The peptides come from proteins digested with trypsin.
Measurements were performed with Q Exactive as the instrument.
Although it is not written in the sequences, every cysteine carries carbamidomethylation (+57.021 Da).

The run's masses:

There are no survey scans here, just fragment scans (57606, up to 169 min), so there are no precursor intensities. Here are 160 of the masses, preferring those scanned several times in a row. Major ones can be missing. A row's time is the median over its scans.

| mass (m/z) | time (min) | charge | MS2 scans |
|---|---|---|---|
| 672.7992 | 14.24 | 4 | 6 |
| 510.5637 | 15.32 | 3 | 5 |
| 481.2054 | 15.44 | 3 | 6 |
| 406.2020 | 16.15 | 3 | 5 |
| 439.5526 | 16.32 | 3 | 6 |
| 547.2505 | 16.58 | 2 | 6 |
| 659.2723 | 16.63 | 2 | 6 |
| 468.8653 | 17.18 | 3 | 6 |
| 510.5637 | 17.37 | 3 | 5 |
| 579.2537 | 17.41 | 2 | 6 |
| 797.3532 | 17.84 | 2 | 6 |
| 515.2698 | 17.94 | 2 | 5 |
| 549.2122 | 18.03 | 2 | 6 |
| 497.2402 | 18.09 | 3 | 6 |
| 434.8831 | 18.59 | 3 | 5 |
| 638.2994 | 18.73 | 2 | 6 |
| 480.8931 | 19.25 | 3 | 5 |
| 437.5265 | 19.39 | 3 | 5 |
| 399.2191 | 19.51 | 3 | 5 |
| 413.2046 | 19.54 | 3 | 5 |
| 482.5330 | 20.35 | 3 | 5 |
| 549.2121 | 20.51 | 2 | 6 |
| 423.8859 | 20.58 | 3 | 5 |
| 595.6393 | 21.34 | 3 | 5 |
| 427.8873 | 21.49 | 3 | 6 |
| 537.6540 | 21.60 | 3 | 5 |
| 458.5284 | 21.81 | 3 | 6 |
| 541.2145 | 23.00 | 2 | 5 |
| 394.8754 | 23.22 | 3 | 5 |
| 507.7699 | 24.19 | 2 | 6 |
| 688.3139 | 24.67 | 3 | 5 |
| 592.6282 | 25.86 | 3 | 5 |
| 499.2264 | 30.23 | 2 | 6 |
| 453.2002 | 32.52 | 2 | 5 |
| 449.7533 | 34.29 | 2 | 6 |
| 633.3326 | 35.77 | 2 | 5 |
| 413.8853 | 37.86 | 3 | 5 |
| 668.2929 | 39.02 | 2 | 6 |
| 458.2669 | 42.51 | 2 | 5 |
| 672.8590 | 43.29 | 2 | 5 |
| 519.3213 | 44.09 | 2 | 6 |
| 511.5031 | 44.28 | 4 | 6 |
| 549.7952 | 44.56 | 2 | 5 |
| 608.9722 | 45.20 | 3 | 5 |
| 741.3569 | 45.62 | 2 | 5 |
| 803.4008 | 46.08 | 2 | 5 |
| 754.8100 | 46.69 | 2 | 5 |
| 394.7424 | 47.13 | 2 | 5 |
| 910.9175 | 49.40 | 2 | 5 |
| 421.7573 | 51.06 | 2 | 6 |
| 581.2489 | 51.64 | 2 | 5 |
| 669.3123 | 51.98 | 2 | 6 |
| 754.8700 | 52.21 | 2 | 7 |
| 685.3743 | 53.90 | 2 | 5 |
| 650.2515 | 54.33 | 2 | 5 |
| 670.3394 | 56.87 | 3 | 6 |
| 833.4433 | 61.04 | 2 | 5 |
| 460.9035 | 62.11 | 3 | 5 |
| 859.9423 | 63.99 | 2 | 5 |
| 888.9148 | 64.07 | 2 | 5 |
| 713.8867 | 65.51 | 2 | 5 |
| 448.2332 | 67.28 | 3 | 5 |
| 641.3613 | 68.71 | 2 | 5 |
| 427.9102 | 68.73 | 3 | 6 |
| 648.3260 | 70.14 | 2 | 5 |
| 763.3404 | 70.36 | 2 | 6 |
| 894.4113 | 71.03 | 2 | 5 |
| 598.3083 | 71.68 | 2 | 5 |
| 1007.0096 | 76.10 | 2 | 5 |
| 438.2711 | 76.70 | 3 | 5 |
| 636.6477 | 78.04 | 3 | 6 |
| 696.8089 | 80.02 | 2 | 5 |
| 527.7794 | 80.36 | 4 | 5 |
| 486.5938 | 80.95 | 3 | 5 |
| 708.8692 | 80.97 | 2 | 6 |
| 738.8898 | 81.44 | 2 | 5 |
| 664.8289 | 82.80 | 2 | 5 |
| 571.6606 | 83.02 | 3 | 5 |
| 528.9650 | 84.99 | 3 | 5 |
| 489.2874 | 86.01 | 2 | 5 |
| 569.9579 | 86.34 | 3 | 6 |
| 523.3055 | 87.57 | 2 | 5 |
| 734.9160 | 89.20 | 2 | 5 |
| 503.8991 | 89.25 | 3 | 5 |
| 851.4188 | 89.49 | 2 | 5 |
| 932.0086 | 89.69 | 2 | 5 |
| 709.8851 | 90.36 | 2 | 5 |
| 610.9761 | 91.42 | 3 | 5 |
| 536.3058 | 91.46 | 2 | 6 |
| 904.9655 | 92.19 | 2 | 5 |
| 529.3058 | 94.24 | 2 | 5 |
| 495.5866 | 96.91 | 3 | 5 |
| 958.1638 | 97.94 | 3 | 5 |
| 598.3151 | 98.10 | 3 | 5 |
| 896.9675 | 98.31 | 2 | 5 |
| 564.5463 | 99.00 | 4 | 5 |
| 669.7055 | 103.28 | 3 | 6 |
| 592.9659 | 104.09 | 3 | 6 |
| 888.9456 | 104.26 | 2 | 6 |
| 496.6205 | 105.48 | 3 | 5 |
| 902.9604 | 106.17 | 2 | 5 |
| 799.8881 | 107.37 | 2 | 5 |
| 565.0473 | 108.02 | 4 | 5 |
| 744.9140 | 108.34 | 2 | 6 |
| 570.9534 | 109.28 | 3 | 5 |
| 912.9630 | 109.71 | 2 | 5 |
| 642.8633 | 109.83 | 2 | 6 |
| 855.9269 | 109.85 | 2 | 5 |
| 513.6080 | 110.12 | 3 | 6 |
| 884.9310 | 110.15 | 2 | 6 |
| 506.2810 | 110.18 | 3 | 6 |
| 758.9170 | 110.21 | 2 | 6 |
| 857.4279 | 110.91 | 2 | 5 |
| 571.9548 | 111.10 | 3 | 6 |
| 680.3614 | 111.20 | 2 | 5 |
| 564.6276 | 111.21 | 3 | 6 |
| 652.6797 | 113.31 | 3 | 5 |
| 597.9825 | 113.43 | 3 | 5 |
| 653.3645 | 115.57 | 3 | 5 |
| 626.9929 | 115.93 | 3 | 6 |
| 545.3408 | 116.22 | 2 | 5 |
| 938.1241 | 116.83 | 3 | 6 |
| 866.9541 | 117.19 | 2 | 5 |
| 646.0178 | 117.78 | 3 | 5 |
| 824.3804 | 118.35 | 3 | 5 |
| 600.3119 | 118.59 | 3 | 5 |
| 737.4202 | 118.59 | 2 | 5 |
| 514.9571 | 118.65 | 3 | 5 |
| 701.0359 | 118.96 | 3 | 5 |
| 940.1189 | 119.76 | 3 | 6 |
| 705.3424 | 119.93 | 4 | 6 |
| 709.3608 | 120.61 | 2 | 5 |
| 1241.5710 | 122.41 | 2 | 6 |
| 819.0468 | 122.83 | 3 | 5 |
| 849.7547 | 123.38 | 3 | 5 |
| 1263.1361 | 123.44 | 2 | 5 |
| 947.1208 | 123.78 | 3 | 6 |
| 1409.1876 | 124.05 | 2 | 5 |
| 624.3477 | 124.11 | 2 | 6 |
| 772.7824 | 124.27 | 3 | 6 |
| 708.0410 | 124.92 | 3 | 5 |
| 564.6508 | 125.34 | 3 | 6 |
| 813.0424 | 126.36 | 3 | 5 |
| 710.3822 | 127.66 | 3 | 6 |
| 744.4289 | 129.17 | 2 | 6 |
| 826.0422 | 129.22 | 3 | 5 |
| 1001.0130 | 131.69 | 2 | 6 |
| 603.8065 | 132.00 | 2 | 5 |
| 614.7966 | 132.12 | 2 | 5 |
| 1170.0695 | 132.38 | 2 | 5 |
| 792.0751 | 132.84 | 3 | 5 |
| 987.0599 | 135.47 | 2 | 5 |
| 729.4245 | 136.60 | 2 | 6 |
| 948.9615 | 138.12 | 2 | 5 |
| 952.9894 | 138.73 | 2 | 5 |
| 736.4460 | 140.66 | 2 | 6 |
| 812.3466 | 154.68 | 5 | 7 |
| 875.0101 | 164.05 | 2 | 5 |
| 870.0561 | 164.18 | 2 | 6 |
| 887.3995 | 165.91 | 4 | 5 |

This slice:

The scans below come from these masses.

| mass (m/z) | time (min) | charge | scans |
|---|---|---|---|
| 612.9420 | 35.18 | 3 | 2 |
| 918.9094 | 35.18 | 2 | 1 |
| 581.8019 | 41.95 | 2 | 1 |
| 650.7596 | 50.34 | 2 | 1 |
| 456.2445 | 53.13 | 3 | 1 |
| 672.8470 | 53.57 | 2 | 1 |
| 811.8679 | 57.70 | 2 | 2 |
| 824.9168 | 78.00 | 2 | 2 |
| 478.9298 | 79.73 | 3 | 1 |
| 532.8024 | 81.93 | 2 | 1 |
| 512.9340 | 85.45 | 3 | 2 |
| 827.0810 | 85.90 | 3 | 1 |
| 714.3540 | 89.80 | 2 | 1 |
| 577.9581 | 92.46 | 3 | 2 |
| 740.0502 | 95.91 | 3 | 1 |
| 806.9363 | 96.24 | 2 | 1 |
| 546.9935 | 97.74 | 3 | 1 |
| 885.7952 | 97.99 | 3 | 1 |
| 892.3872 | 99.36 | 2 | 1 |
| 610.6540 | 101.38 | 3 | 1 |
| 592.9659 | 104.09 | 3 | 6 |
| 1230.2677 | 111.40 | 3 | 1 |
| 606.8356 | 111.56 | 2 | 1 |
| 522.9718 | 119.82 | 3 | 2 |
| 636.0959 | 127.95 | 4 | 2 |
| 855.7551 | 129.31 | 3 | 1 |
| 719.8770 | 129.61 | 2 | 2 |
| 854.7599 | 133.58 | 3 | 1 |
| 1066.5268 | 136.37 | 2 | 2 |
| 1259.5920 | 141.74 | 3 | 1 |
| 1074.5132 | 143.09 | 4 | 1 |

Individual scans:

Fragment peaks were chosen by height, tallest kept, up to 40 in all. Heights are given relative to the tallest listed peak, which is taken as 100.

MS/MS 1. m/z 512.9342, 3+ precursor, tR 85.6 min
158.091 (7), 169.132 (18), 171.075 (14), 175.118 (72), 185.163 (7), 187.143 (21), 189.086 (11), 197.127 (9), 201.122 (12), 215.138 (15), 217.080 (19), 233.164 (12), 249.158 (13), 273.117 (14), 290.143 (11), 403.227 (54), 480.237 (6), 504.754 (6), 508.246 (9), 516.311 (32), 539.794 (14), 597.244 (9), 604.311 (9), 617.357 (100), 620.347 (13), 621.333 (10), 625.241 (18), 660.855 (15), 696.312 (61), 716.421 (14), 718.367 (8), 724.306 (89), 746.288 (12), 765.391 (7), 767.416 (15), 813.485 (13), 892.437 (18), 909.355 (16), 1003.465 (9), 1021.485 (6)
Peaks accounted for:
175.118 → y1+
290.143 → y2+
403.227 → y3+
516.311 → y4+
617.357 → y5+
716.421 → y6+
813.485 → y7+
604.311 → y11++
660.855 → y12++
718.367 → y13++
217.080 → b2+
625.241 → b6+
724.306 → b7+
158.091 → y1-NH3+
273.117 → y2-NH3+
1003.465 → b10-H2O+
189.086 → a2+
597.244 → a6+
696.312 → a7+
169.132 → int VP-CO
187.143 → int TI-CO
197.127 → int VP
201.122 → int VT
215.138 → int TI
Proposed peptide: TDLEGSVPVTIIDR with a sodium ion in place of a proton (+21.982 Da) (unlocalised)
Posterior probability: 90%

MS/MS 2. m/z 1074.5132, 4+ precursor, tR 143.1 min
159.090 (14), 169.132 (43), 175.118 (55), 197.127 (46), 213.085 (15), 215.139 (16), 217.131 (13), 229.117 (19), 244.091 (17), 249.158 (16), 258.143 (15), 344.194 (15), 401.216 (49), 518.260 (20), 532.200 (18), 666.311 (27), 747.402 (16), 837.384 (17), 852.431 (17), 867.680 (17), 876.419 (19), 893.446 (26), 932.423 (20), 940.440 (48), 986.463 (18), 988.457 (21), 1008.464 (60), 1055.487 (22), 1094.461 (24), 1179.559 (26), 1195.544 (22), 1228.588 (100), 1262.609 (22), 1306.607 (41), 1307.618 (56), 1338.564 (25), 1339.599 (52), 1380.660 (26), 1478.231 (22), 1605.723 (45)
Peaks accounted for:
175.118 → y1+
666.311 → y5+
893.446 → y7+
1008.464 → y8+
1605.723 → y13+
1228.588 → y20++
852.431 → y21+++
1306.607 → y22++
1478.231 → y25++
1094.461 → b11+
1338.564 → b13+
876.419 → y7-NH3+
532.200 → b5-H2O+
169.132 → int PV-CO
197.127 → int PV
229.117 → int DL
244.091 → int DQ
344.194 → int FPV
401.216 → int PVFG
159.090 → imm(W)
Proposed peptide: EGDFTSTAGDLPFPVFGVPFQLHDIGPQEWDQVSQEFR at M+2
Posterior probability: 90%

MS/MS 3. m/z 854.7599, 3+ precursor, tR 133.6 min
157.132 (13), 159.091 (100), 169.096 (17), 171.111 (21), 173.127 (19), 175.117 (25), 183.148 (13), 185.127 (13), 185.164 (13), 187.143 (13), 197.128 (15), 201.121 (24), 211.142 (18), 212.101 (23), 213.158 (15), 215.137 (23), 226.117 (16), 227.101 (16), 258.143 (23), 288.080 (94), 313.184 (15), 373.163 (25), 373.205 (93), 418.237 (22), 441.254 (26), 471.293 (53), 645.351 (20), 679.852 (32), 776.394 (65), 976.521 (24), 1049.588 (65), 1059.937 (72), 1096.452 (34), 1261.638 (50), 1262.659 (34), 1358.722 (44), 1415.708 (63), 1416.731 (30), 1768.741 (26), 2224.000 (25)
Peaks accounted for:
175.117 → y1+
418.237 → y4+
645.351 → y6+
776.394 → y7+
976.521 → y9+
1261.638 → y12+
1358.722 → y13+
679.852 → y13++
1415.708 → y14+
288.080 → b3+
159.091 → imm(W)
Proposed peptide: DGDIVAGFWSVGPPTSSIMNLAATR
Posterior probability: 90%

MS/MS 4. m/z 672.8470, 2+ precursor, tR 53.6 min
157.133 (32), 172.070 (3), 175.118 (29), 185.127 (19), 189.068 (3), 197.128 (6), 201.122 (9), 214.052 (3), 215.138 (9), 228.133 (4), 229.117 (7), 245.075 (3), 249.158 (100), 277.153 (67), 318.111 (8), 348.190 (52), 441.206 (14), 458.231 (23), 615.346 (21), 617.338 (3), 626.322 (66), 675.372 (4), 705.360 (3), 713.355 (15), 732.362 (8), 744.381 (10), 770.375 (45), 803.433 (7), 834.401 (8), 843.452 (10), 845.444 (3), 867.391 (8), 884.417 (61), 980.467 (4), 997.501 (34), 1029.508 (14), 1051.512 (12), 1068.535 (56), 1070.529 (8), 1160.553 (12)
Peaks accounted for:
175.118 → y1+
458.231 → y4+
626.322 → y6+
713.355 → y7+
770.375 → y8+
884.417 → y9+
997.501 → y10+
1068.535 → y11+
277.153 → b2+
348.190 → b3+
441.206 → y4-NH3+
867.391 → y9-NH3+
980.467 → y10-NH3+
1051.512 → y11-NH3+
249.158 → a2+
157.133 → int IA-CO
172.070 → int NG
185.127 → int IA
228.133 → int LN
Proposed peptide: YIALNGSPAPGER
Posterior probability: 99%

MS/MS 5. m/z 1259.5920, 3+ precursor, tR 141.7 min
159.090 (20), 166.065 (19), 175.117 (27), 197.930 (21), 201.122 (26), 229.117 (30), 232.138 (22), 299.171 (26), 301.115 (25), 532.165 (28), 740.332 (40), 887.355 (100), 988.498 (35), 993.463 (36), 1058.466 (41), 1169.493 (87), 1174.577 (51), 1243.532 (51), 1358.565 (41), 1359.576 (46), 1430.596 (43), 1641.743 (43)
Peaks accounted for:
175.117 → y1+
232.138 → y2+
740.332 → y7+
887.355 → y8+
1243.532 → y12+
1358.565 → y13+
229.117 → b2+
1174.577 → b21++
993.463 → y10-CH4SO+
1169.493 → y11-NH3+
201.122 → a2+
159.090 → imm(W)
1359.576 → y13+ isotope
Proposed peptide: LDTIKDSTIWWTSAAESIQ(deam)SLADGEAVM(ox)GSSYNGR
Posterior probability: 35%
Other possibilities: LDTIKDSTIWWTSAAESIQSLADGEAVM(ox)GSSYNGR at M+1 (prob. 25%)
The extra dalton could be deamidation or an isotope peak.

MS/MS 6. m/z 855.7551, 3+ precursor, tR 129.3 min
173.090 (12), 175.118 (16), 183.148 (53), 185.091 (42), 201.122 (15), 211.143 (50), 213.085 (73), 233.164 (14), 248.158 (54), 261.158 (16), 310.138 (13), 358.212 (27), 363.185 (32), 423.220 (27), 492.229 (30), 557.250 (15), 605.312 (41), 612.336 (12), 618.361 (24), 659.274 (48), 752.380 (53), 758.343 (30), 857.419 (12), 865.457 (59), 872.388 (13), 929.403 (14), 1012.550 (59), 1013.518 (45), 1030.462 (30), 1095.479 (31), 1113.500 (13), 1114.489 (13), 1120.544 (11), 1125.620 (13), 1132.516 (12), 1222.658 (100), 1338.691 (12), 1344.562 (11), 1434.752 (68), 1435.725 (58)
Peaks accounted for:
248.158 → y2+
363.185 → y3+
492.229 → y4+
605.312 → y5+
752.380 → y6+
865.457 → y7+
1012.550 → y8+
1125.620 → y9+
1222.658 → y10+
1434.752 → y12+
173.090 → b2+
659.274 → b6+
758.343 → b7+
872.388 → b8+
929.403 → b9+
1030.462 → b10+
1113.500 → b11-H2O+
1114.489 → b11-NH3+
557.250 → b11-H2O++
183.148 → int PL-CO
185.091 → int PD-CO
211.143 → int PL
213.085 → int PD
233.164 → int LF-CO
261.158 → int LF
310.138 → int PDP
358.212 → int PLF
423.220 → int PDPL
618.361 → int PLFLF
Proposed peptide: ATFSHDVNGTTPDPLFLFLEDTK
Posterior probability: 99%

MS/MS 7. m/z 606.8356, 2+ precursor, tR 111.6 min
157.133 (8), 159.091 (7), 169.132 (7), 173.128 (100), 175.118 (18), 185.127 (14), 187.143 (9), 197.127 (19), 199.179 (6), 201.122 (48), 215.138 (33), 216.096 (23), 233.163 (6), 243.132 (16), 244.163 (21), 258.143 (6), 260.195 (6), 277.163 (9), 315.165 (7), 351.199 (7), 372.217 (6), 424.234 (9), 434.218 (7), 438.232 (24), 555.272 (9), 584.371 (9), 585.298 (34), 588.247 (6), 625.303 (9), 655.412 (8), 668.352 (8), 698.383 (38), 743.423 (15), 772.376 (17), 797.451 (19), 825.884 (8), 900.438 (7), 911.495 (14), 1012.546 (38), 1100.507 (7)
Peaks accounted for:
351.199 → y3+
438.232 → y4+
585.298 → y5+
698.383 → y6+
797.451 → y7+
911.495 → y8+
1012.546 → y9+
201.122 → b2+
173.128 → a2+
187.143 → int LT-CO
197.127 → int LT-H2O
215.138 → int LT
216.096 → int TN
315.165 → int TNV
Proposed peptide: SLTNVLFSGFK
Posterior probability: 99%

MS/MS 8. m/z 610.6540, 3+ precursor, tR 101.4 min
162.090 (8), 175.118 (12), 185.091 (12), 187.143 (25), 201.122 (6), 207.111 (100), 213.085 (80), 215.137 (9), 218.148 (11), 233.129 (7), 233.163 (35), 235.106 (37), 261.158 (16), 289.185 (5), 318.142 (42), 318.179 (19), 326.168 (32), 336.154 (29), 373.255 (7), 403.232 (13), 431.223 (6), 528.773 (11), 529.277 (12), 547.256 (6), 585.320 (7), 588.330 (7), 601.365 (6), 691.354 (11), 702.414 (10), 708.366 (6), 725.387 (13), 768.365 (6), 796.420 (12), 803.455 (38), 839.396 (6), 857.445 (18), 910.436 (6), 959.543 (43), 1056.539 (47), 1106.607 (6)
Peaks accounted for:
218.148 → y2+
289.185 → y3+
588.330 → y6+
725.387 → y7+
796.420 → y8+
1056.539 → y10+
528.773 → y10++
585.320 → y11++
691.354 → y13++
235.106 → b2+
336.154 → b3+
201.122 → y2-NH3+
708.366 → y7-NH3+
318.142 → b3-H2O+
431.223 → b4-H2O+
207.111 → a2+
185.091 → int PD-CO
187.143 → int TL-CO
213.085 → int PD
215.137 → int TL
326.168 → int LPD
529.277 → y10++ isotope
Proposed peptide: SFTLPDLPYAHDALAAK
Posterior probability: 99%

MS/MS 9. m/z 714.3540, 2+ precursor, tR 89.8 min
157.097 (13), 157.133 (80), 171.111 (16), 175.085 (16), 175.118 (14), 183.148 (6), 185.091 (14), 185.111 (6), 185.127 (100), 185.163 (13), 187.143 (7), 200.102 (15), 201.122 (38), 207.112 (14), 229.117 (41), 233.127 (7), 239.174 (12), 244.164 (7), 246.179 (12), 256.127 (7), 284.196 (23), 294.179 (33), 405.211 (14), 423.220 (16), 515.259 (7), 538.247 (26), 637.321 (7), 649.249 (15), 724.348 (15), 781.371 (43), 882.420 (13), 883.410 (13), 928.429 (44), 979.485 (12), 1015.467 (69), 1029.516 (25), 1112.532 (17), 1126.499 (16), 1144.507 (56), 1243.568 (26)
Peaks accounted for:
294.179 → y2+
423.220 → y3+
538.247 → y4+
637.321 → y5+
724.348 → y6+
781.371 → y7+
928.429 → y8+
1015.467 → y9+
1144.507 → y10+
1243.568 → y11+
185.127 → b2+
284.196 → b3+
405.211 → y3-H2O+
1126.499 → y10-H2O+
157.133 → a2+
201.122 → int VE-CO
229.117 → int VE
Proposed peptide: ALVESFGSVDEFK
Posterior probability: 99%

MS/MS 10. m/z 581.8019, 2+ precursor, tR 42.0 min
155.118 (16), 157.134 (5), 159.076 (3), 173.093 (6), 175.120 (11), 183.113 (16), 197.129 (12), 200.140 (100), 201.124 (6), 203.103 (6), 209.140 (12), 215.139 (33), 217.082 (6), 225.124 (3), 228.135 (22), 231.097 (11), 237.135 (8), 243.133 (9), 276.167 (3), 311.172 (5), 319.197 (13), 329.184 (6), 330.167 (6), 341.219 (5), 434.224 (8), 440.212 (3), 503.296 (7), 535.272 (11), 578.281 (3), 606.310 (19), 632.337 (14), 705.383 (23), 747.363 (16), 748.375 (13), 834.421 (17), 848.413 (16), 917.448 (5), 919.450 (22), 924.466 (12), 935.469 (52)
Peaks accounted for:
319.197 → y3+
434.224 → y4+
535.272 → y5+
606.310 → y6+
705.383 → y7+
834.421 → y8+
935.469 → y9+
228.135 → b2+
329.184 → b3+
201.124 → y2-NH3+
311.172 → b3-H2O+
440.212 → b4-H2O+
200.140 → a2+
173.093 → int AT
197.129 → int IT-H2O
203.103 → int TE-CO
215.139 → int IT
217.082 → int TD
231.097 → int TE
330.167 → int TEV
Proposed peptide: NITEVATDTAK
Posterior probability: 99%

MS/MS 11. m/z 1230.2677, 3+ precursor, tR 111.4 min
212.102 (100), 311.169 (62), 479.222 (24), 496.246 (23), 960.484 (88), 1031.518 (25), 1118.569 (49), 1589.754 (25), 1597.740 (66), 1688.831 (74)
Peaks accounted for:
960.484 → y8+
1031.518 → y9+
1688.831 → y15+
496.246 → b5+
1589.754 → b15+
479.222 → b5-NH3+
212.102 → int NP
311.169 → int PNV
Proposed peptide: ANPNVSIQEVTGNQHYTFPMLTQSAPFNDVNVR
Posterior probability: 60%

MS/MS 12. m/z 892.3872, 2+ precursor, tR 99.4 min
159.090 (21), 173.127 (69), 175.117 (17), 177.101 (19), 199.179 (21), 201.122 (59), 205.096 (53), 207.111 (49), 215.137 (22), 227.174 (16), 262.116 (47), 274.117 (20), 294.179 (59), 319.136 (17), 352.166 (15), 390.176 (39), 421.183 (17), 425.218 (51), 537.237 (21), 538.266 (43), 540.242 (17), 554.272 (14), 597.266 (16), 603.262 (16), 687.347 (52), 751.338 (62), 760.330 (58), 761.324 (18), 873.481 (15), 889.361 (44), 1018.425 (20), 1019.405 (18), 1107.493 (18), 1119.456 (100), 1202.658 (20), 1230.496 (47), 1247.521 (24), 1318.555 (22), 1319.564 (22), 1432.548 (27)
Peaks accounted for:
294.179 → y2+
425.218 → y3+
540.242 → y4+
597.266 → y5+
760.330 → y6+
889.361 → y7+
1018.425 → y8+
1119.456 → y9+
1247.521 → y10+
1318.555 → y11+
205.096 → b2+
352.166 → b3+
537.237 → b5+
1230.496 → y10-NH3+
177.101 → a2+
262.116 → int FN
319.136 → int GFN
390.176 → int GFNA
1319.564 → y11+ isotope
Proposed peptide: FGFNAQTEEYGDMFK
Posterior probability: 99%

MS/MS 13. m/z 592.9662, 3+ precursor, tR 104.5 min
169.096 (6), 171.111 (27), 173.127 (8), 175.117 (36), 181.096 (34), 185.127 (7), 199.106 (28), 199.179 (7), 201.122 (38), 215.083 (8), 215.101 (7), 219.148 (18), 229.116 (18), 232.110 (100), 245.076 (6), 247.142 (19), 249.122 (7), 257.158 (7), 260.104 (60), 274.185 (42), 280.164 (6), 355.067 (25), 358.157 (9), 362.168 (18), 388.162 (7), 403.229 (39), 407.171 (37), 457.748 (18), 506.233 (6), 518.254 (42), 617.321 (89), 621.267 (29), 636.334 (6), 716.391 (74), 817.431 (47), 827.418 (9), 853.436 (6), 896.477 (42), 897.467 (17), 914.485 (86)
Peaks accounted for:
175.117 → y1+
274.185 → y2+
403.229 → y3+
518.254 → y4+
617.321 → y5+
716.391 → y6+
817.431 → y7+
914.485 → y8+
457.748 → y8++
260.104 → b2+
407.171 → b3+
506.233 → b4+
621.267 → b5+
257.158 → y2-NH3+
896.477 → y8-H2O+
897.467 → y8-NH3+
232.110 → a2+
171.111 → int PT-CO
173.127 → int TV-CO
181.096 → int PT-H2O
199.106 → int PT
201.122 → int TV
215.101 → int VD
219.148 → int VF-CO
229.116 → int DL
245.076 → int DE
247.142 → int VF
358.157 → int DLE
362.168 → int FVD
Proposed peptide: CVFVDLEPTVVDEVR
Posterior probability: 99%

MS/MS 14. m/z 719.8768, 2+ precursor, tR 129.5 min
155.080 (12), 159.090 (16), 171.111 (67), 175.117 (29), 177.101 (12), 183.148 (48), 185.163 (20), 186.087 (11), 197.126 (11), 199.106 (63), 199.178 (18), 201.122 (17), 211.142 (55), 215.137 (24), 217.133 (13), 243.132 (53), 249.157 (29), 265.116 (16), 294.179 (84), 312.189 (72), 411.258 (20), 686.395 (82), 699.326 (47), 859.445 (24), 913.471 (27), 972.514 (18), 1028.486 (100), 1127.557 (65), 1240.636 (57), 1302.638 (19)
Peaks accounted for:
294.179 → y2+
699.326 → y5+
913.471 → y7+
1028.486 → y8+
1127.557 → y9+
1240.636 → y10+
199.106 → b2+
312.189 → b3+
411.258 → b4+
171.111 → a2+
183.148 → int PL-CO
197.126 → int TL-H2O
211.142 → int PL
215.137 → int TL
Proposed peptide: TPLVDTLFEEFK
Posterior probability: 99%

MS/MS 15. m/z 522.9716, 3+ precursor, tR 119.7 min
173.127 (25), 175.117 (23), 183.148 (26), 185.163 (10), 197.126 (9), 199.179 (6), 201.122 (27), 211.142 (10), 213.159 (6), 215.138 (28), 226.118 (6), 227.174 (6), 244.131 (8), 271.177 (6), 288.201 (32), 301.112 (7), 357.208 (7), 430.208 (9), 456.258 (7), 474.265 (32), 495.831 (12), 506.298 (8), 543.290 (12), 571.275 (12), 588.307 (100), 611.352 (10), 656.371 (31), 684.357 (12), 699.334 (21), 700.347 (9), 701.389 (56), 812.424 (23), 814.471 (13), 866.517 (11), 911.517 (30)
Peaks accounted for:
175.117 → y1+
288.201 → y2+
474.265 → y4+
588.307 → y5+
701.389 → y6+
814.471 → y7+
911.517 → y8+
244.131 → b2+
430.208 → b3+
543.290 → b4+
656.371 → b5+
866.517 → b7+
271.177 → y2-NH3+
456.258 → y4-H2O+
571.275 → y5-NH3+
684.357 → y6-NH3+
226.118 → b2-H2O+
183.148 → int LP-CO
199.179 → int LL-CO
211.142 → int LP
227.174 → int LL
301.112 → int NGE
Proposed peptide: DKWLLPLLNGEIR
Posterior probability: 99%

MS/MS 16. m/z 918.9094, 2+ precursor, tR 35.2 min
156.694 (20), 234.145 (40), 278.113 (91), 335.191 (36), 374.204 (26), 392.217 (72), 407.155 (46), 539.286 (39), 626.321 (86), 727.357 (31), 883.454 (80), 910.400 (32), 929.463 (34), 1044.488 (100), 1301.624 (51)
Peaks accounted for:
234.145 → y2+
335.191 → y3+
392.217 → y4+
539.286 → y5+
626.321 → y6+
727.357 → y7+
929.463 → y9+
1044.488 → y10+
1301.624 → y12+
278.113 → b2+
407.155 → b3+
374.204 → y4-H2O+
910.400 → prec-NH3++
Proposed peptide: YNEEEKDTTTSFGTSK
Posterior probability: 99%

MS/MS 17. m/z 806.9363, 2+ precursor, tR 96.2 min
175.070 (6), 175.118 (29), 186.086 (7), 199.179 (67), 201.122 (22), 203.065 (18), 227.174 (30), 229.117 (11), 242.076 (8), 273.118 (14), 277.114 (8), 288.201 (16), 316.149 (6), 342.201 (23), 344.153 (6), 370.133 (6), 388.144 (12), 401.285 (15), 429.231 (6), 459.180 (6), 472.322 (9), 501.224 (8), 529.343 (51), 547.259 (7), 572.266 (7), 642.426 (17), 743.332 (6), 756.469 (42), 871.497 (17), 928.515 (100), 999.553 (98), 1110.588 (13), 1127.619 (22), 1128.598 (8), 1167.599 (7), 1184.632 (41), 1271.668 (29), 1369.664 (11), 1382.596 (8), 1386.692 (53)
Peaks accounted for:
175.118 → y1+
288.201 → y2+
401.285 → y3+
472.322 → y4+
529.343 → y5+
642.426 → y6+
756.469 → y7+
871.497 → y8+
928.515 → y9+
999.553 → y10+
1127.619 → y11+
1184.632 → y12+
1271.668 → y13+
1386.692 → y14+
227.174 → b2+
342.201 → b3+
429.231 → b4+
1110.588 → y11-NH3+
1167.599 → y12-NH3+
1369.664 → y14-NH3+
199.179 → a2+
175.070 → int DS-CO
186.086 → int GQ
201.122 → int LD-CO
203.065 → int DS
229.117 → int LD
273.118 → int SGQ
316.149 → int LDS
344.153 → int SGQA
388.144 → int DSGQ
Proposed peptide: LLDSGQAGDNIGALLR
Posterior probability: 99%

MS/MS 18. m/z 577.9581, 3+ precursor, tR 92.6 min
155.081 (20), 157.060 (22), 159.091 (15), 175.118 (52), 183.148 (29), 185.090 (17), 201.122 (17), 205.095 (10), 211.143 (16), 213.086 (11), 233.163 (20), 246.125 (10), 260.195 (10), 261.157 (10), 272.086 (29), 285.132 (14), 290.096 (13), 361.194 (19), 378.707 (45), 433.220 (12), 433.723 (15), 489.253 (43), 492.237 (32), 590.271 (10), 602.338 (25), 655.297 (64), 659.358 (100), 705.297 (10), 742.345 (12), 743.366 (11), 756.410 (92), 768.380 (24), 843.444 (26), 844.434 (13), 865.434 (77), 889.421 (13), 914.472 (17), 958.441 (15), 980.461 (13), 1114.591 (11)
Peaks accounted for:
175.118 → y1+
361.194 → y2+
489.253 → y3+
602.338 → y4+
659.358 → y5+
756.410 → y6+
378.707 → y6++
843.444 → y7+
914.472 → y8+
1114.591 → y10+
205.095 → b2+
705.297 → b6+
889.421 → b8+
958.441 → b9-H2O+
155.081 → int PG
185.090 → int SP
201.122 → int SL
285.132 → int FH
159.091 → imm(W)
Proposed peptide: FGEFHSLASPGLQWR
Posterior probability: 99%

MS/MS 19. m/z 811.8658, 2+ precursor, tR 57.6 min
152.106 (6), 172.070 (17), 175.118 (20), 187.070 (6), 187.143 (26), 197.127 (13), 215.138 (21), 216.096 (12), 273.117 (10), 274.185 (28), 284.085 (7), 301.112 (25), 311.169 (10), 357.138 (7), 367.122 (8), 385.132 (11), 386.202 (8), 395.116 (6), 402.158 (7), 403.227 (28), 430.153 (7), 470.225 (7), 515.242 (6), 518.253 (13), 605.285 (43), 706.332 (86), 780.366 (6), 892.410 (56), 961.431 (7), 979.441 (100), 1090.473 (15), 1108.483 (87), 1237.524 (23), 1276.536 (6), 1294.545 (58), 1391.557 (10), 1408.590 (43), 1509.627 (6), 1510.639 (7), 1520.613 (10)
Peaks accounted for:
175.118 → y1+
274.185 → y2+
403.227 → y3+
518.253 → y4+
605.285 → y5+
706.332 → y6+
892.410 → y7+
979.441 → y8+
1108.483 → y9+
1237.524 → y10+
1294.545 → y11+
1408.590 → y12+
1509.627 → y13+
215.138 → b2+
386.202 → b4+
515.242 → b5+
961.431 → y8-H2O+
1090.473 → y9-H2O+
1276.536 → y11-H2O+
1391.557 → y12-NH3+
197.127 → b2-H2O+
311.169 → b3-H2O+
187.143 → a2+
172.070 → int NG
187.070 → int GE
216.096 → int TN
273.117 → int TNG
301.112 → int NGE
402.158 → int TNGE
430.153 → int NGEE
1510.639 → y13+ isotope
Proposed peptide: LTNGEESWTSDEVR
Posterior probability: 99%

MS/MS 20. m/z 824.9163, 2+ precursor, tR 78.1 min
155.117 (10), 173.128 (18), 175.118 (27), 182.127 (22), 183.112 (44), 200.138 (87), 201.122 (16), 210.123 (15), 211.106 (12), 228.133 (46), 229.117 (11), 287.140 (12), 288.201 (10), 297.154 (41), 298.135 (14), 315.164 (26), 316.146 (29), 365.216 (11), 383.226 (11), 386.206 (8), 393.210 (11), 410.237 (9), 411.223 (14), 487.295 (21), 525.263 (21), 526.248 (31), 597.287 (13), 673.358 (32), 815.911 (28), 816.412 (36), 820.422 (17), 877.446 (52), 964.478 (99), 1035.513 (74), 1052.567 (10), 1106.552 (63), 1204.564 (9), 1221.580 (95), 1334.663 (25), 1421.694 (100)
Peaks accounted for:
175.118 → y1+
288.201 → y2+
487.295 → y4+
673.358 → y6+
820.422 → y7+
877.446 → y8+
964.478 → y9+
1035.513 → y10+
1106.552 → y11+
1221.580 → y12+
1334.663 → y13+
1421.694 → y14+
228.133 → b2+
315.164 → b3+
210.123 → b2-H2O+
211.106 → b2-NH3+
297.154 → b3-H2O+
298.135 → b3-NH3+
410.237 → b4-H2O+
411.223 → b4-NH3+
525.263 → b5-H2O+
526.248 → b5-NH3+
597.287 → b6-NH3+
200.138 → a2+
815.911 → prec-H2O++
173.128 → int SI-CO
183.112 → int SI-H2O
201.122 → int SI
229.117 → int ID
316.146 → int SID
816.412 → prec-H2O++ isotope
Proposed peptide: QVSIDAASGFGEAQIR
Posterior probability: 99%

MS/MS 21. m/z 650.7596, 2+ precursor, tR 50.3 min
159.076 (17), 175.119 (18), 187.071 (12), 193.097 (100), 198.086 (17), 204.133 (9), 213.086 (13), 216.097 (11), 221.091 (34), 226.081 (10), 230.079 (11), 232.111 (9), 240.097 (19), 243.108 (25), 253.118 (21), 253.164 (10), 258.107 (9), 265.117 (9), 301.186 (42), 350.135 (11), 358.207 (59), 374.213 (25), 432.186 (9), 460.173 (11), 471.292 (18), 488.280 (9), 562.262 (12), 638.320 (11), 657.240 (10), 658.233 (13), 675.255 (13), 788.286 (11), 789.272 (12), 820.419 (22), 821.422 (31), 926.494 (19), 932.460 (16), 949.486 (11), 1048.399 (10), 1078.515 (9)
Peaks accounted for:
253.118 → y2+
159.076 → b2+
216.097 → b3+
460.173 → b5+
675.255 → b7+
1048.399 → b10+
198.086 → b3-H2O+
657.240 → b7-H2O+
658.233 → b7-NH3+
788.286 → b8-H2O+
789.272 → b8-NH3+
Proposed peptide: ASGEDNTMNQFS
Posterior probability: 90%

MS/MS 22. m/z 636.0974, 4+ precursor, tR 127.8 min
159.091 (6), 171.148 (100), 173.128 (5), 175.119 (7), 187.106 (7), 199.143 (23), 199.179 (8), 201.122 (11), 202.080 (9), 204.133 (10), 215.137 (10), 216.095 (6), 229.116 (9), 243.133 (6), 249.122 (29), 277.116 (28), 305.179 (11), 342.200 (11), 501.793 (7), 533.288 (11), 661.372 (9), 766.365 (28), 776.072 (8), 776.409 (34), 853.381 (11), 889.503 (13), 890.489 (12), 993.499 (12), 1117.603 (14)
Peaks accounted for:
204.133 → y2+
305.179 → y3+
533.288 → y5+
776.409 → y7+
501.793 → y9++
1117.603 → y10+
199.143 → b2+
187.106 → y2-NH3+
201.122 → y4-NH3++
171.148 → a2+
202.080 → int SN
215.137 → int IT
229.116 → int LD
342.200 → int LLD
Proposed peptide: VVSNGTENHLFLLDLIDKDITGK
Posterior probability: 90%

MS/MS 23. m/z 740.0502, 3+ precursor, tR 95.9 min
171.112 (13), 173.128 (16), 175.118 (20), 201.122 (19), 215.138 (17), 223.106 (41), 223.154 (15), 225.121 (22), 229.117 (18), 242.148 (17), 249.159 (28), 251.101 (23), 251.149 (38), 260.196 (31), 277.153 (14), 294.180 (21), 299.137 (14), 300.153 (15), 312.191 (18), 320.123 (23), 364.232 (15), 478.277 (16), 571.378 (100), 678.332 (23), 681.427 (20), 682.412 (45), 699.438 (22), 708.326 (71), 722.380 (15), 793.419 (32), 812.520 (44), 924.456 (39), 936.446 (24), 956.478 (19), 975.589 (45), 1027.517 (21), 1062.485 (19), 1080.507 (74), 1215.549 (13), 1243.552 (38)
Peaks accounted for:
260.196 → y2+
571.378 → y5+
699.438 → y6+
812.520 → y7+
975.589 → y8+
251.149 → b2+
364.232 → b3+
478.277 → b4+
708.326 → b6+
936.446 → b8+
1243.552 → b11+
681.427 → y6-H2O+
682.412 → y6-NH3+
1062.485 → b10-H2O+
1027.517 → b18-H2O++
223.154 → a2+
201.122 → int DL-CO
215.138 → int TI
229.117 → int DL
242.148 → int IQ
249.159 → int YI-CO
277.153 → int YI
294.180 → int PTI-H2O
312.191 → int PTI
Proposed peptide: HLINDDLDSGYYIQPTILK
Posterior probability: 99%

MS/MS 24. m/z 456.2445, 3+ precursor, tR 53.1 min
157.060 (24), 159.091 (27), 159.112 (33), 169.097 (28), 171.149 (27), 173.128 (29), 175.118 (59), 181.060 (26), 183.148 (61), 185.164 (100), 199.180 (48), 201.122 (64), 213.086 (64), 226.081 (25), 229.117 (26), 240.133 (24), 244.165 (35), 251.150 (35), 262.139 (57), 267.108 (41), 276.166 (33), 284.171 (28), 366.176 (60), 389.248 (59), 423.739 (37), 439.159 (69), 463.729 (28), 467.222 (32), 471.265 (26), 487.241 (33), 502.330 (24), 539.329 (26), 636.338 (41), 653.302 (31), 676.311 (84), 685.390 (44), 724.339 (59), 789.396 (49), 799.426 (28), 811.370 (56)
Peaks accounted for:
262.139 → y2+
676.311 → y6+
789.396 → y7+
463.729 → y8++
185.164 → a2+
Proposed peptide: IVVEHLGVEEDK
Posterior probability: 90%

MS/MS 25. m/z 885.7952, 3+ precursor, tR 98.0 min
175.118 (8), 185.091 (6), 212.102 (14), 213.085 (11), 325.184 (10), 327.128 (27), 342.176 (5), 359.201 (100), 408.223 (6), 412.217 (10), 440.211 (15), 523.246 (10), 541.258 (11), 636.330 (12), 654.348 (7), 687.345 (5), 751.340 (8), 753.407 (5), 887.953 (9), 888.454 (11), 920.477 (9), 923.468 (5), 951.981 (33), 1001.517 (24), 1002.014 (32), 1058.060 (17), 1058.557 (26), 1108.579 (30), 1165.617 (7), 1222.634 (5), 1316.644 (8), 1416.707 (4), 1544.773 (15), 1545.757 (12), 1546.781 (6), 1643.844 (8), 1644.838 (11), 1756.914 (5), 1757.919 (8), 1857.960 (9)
Peaks accounted for:
175.118 → y1+
359.201 → y3+
920.477 → y8+
887.953 → y17++
923.468 → y18++
951.981 → y19++
1001.517 → y20++
1058.060 → y21++
1108.579 → y22++
213.085 → b2+
327.128 → b3+
440.211 → b4+
541.258 → b5+
654.348 → b6+
753.407 → b7+
342.176 → y3-NH3+
523.246 → b5-H2O+
636.330 → b6-H2O+
185.091 → a2+
412.217 → a4+
212.102 → int PN
325.184 → int PNL
888.454 → y17++ isotope
1002.014 → y20++ isotope
1058.557 → y21++ isotope
Proposed peptide: DPNLTLVGAGTTLGGRPDYALVDPSR
Posterior probability: 90%

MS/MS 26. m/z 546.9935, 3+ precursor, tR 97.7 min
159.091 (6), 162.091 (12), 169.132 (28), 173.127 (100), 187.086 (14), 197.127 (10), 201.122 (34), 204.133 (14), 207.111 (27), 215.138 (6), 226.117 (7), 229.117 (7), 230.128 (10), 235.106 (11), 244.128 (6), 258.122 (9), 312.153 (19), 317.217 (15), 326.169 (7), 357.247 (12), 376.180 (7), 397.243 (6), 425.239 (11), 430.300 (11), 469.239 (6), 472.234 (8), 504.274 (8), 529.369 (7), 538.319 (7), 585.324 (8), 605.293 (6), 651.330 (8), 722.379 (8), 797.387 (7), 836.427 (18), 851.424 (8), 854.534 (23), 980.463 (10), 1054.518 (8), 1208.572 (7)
Peaks accounted for:
204.133 → y2+
317.217 → y3+
430.300 → y4+
529.369 → y5+
854.534 → y8+
201.122 → b2+
173.127 → a2+
326.169 → int LPD
425.239 → int PDLV
538.319 → int PDLVI
Proposed peptide: TVVDKELPDLVILGK
Posterior probability: 90%

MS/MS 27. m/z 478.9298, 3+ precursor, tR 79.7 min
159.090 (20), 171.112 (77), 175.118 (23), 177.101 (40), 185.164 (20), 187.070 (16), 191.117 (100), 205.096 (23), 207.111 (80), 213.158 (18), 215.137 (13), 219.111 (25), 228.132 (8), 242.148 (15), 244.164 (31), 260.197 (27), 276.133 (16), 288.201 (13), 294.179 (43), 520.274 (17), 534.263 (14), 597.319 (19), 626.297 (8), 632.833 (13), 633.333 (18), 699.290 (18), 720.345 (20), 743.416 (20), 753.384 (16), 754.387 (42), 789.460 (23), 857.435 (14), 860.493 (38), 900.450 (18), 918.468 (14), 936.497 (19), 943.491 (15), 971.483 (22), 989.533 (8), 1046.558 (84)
Peaks accounted for:
294.179 → y2+
520.274 → y4+
789.460 → y6+
860.493 → y7+
989.533 → y8+
1046.558 → y9+
597.319 → y10++
632.833 → y11++
171.112 → b2+
242.148 → b3+
276.133 → int AFG
633.333 → y11++ isotope
Proposed peptide: AVAFGEALRPEFK
Posterior probability: 99%

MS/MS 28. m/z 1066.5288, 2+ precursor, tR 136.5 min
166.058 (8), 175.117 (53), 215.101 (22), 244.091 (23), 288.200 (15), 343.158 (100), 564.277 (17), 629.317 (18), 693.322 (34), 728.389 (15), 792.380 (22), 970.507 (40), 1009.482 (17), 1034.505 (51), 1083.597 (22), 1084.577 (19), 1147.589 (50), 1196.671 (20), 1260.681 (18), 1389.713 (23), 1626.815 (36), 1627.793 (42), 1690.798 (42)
Peaks accounted for:
175.117 → y1+
288.200 → y2+
564.277 → y4+
693.322 → y5+
792.380 → y6+
1034.505 → y8+
1147.589 → y9+
1260.681 → y10+
1389.713 → y11+
1690.798 → y14+
215.101 → b2+
343.158 → b3+
629.317 → y5-CH4SO+
728.389 → y6-CH4SO+
970.507 → y8-CH4SO+
1083.597 → y9-CH4SO+
1196.671 → y10-CH4SO+
1626.815 → y14-CH4SO+
244.091 → int DQ
Proposed peptide: VDQVDDAELLELVEM(ox)EIR
Posterior probability: 99%

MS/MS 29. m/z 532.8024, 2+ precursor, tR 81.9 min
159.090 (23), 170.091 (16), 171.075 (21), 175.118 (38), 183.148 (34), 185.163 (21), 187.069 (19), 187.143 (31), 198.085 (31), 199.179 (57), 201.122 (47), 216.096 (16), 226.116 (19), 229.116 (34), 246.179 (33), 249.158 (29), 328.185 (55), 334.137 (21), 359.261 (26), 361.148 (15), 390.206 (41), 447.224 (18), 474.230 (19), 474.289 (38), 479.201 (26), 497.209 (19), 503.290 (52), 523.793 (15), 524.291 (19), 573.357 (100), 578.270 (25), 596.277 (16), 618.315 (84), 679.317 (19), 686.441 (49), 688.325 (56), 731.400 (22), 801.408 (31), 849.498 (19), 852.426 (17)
Peaks accounted for:
246.179 → y2+
359.261 → y3+
474.289 → y4+
573.357 → y5+
686.441 → y6+
849.498 → y7+
216.096 → b2+
198.085 → b2-H2O+
361.148 → b3-H2O+
474.230 → b4-H2O+
688.325 → b6-H2O+
801.408 → b7-H2O+
523.793 → prec-H2O++
524.291 → prec-NH3++
328.185 → int IVD
Proposed peptide: QSYIVDLVK
Posterior probability: 98%

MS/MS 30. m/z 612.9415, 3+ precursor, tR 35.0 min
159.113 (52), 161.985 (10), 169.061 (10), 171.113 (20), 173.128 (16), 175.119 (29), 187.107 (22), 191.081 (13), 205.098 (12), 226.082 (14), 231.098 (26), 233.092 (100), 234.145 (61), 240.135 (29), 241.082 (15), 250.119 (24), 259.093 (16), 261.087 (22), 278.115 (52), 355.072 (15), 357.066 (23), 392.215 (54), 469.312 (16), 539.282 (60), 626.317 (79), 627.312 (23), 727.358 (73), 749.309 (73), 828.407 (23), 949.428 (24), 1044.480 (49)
The same neutral mass as scan 16, at another charge and at about the same time. The peaks in common include scan 16's b2+, y2+, y4+, y5+, y6+, y7+ and y10+.
Peaks accounted for:
234.145 → y2+
392.215 → y4+
539.282 → y5+
626.317 → y6+
727.358 → y7+
828.407 → y8+
1044.480 → y10+
278.115 → b2+
261.087 → b2-NH3+
250.119 → a2+
205.098 → int FG
231.098 → int EE-CO
241.082 → int EE-H2O
259.093 → int EE
Proposed peptide: YNEEEKDTTTSFGTSK
Posterior probability: 99%

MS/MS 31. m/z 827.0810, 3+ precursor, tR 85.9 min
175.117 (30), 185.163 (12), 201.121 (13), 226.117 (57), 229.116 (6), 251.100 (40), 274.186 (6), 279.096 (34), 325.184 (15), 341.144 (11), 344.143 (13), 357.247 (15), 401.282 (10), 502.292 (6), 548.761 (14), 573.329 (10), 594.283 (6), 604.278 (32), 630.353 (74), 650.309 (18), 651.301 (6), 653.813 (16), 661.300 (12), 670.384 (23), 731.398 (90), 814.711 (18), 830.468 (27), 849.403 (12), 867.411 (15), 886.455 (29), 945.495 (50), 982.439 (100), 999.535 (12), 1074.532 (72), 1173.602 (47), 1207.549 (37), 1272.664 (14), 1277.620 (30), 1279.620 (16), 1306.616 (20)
Peaks accounted for:
175.117 → y1+
274.186 → y2+
502.292 → y4+
573.329 → y5+
630.353 → y6+
731.398 → y7+
830.468 → y8+
945.495 → y9+
1074.532 → y10+
1173.602 → y11+
1272.664 → y12+
594.283 → b5+
867.411 → b8+
982.439 → b9+
1207.549 → b11+
604.278 → b11++
1306.616 → b12+
653.813 → b12++
849.403 → b8-H2O+
185.163 → a2+
201.121 → int VT
226.117 → int PQ
229.116 → int LD
325.184 → int PQV
341.144 → int DPQ
344.143 → int VED
Proposed peptide: VLDEHSSVDPQVVEDVTGAEVVR
Posterior probability: 99%

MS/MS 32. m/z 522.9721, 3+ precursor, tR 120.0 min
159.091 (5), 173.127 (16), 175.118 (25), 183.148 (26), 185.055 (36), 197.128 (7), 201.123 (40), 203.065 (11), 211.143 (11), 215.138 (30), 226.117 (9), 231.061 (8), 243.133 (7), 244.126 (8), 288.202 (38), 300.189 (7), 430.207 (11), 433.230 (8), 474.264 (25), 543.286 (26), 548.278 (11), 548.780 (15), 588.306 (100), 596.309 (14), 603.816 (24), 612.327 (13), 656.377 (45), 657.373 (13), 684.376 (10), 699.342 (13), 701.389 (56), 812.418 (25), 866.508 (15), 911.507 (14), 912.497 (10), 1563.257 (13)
Same precursor as scan 15 and at about the same time. The peaks in common include that scan's b4+, b5+, b7+, y1+, y2+, y4+, y5+ and y6+.
Peaks accounted for:
175.118 → y1+
288.202 → y2+
474.264 → y4+
588.306 → y5+
701.389 → y6+
244.126 → b2+
430.207 → b3+
543.286 → b4+
656.377 → b5+
866.508 → b7+
226.117 → b2-H2O+
183.148 → int LP-CO
211.143 → int LP
215.138 → int EI-CO
243.133 → int EI
159.091 → imm(W)
Proposed peptide: DKWLLPLLNGEIR
Posterior probability: 99%

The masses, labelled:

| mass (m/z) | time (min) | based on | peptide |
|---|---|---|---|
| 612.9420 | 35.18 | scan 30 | YNEEEKDTTTSFGTSK |
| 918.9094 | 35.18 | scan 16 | YNEEEKDTTTSFGTSK |
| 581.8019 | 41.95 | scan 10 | NITEVATDTAK |
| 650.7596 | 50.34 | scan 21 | ASGEDNTMNQFS |
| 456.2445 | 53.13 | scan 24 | IVVEHLGVEEDK |
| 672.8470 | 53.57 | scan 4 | YIALNGSPAPGER |
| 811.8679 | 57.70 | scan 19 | LTNGEESWTSDEVR |
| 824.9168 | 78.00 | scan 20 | QVSIDAASGFGEAQIR |
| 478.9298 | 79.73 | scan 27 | AVAFGEALRPEFK |
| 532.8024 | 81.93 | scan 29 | QSYIVDLVK |
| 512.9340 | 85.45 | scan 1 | TDLEGSVPVTIIDR with a sodium ion in place of a proton (+21.982 Da); the site is not settled |
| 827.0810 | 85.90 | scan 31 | VLDEHSSVDPQVVEDVTGAEVVR |
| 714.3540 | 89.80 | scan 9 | ALVESFGSVDEFK |
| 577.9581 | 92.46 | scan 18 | FGEFHSLASPGLQWR |
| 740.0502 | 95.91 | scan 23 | HLINDDLDSGYYIQPTILK |
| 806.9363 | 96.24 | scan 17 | LLDSGQAGDNIGALLR |
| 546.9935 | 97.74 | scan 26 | TVVDKELPDLVILGK |
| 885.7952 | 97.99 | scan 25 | DPNLTLVGAGTTLGGRPDYALVDPSR |
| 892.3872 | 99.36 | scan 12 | FGFNAQTEEYGDMFK |
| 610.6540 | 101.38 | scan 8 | SFTLPDLPYAHDALAAK |
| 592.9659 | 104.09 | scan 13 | CVFVDLEPTVVDEVR |
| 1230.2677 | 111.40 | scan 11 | ANPNVSIQEVTGNQHYTFPMLTQSAPFNDVNVR (uncertain) |
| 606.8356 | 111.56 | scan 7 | SLTNVLFSGFK |
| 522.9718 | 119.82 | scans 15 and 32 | DKWLLPLLNGEIR |
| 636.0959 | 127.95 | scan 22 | VVSNGTENHLFLLDLIDKDITGK |
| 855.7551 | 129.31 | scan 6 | ATFSHDVNGTTPDPLFLFLEDTK |
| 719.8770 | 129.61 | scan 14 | TPLVDTLFEEFK |
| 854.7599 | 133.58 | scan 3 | DGDIVAGFWSVGPPTSSIMNLAATR |
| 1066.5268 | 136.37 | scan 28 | VDQVDDAELLELVEM(ox)EIR |
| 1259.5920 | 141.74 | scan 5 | LDTIKDSTIWWTSAAESIQ(deam)SLADGEAVM(ox)GSSYNGR (only a guess) |
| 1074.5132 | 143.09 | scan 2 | EGDFTSTAGDLPFPVFGVPFQLHDIGPQEWDQVSQEFR at M+2 |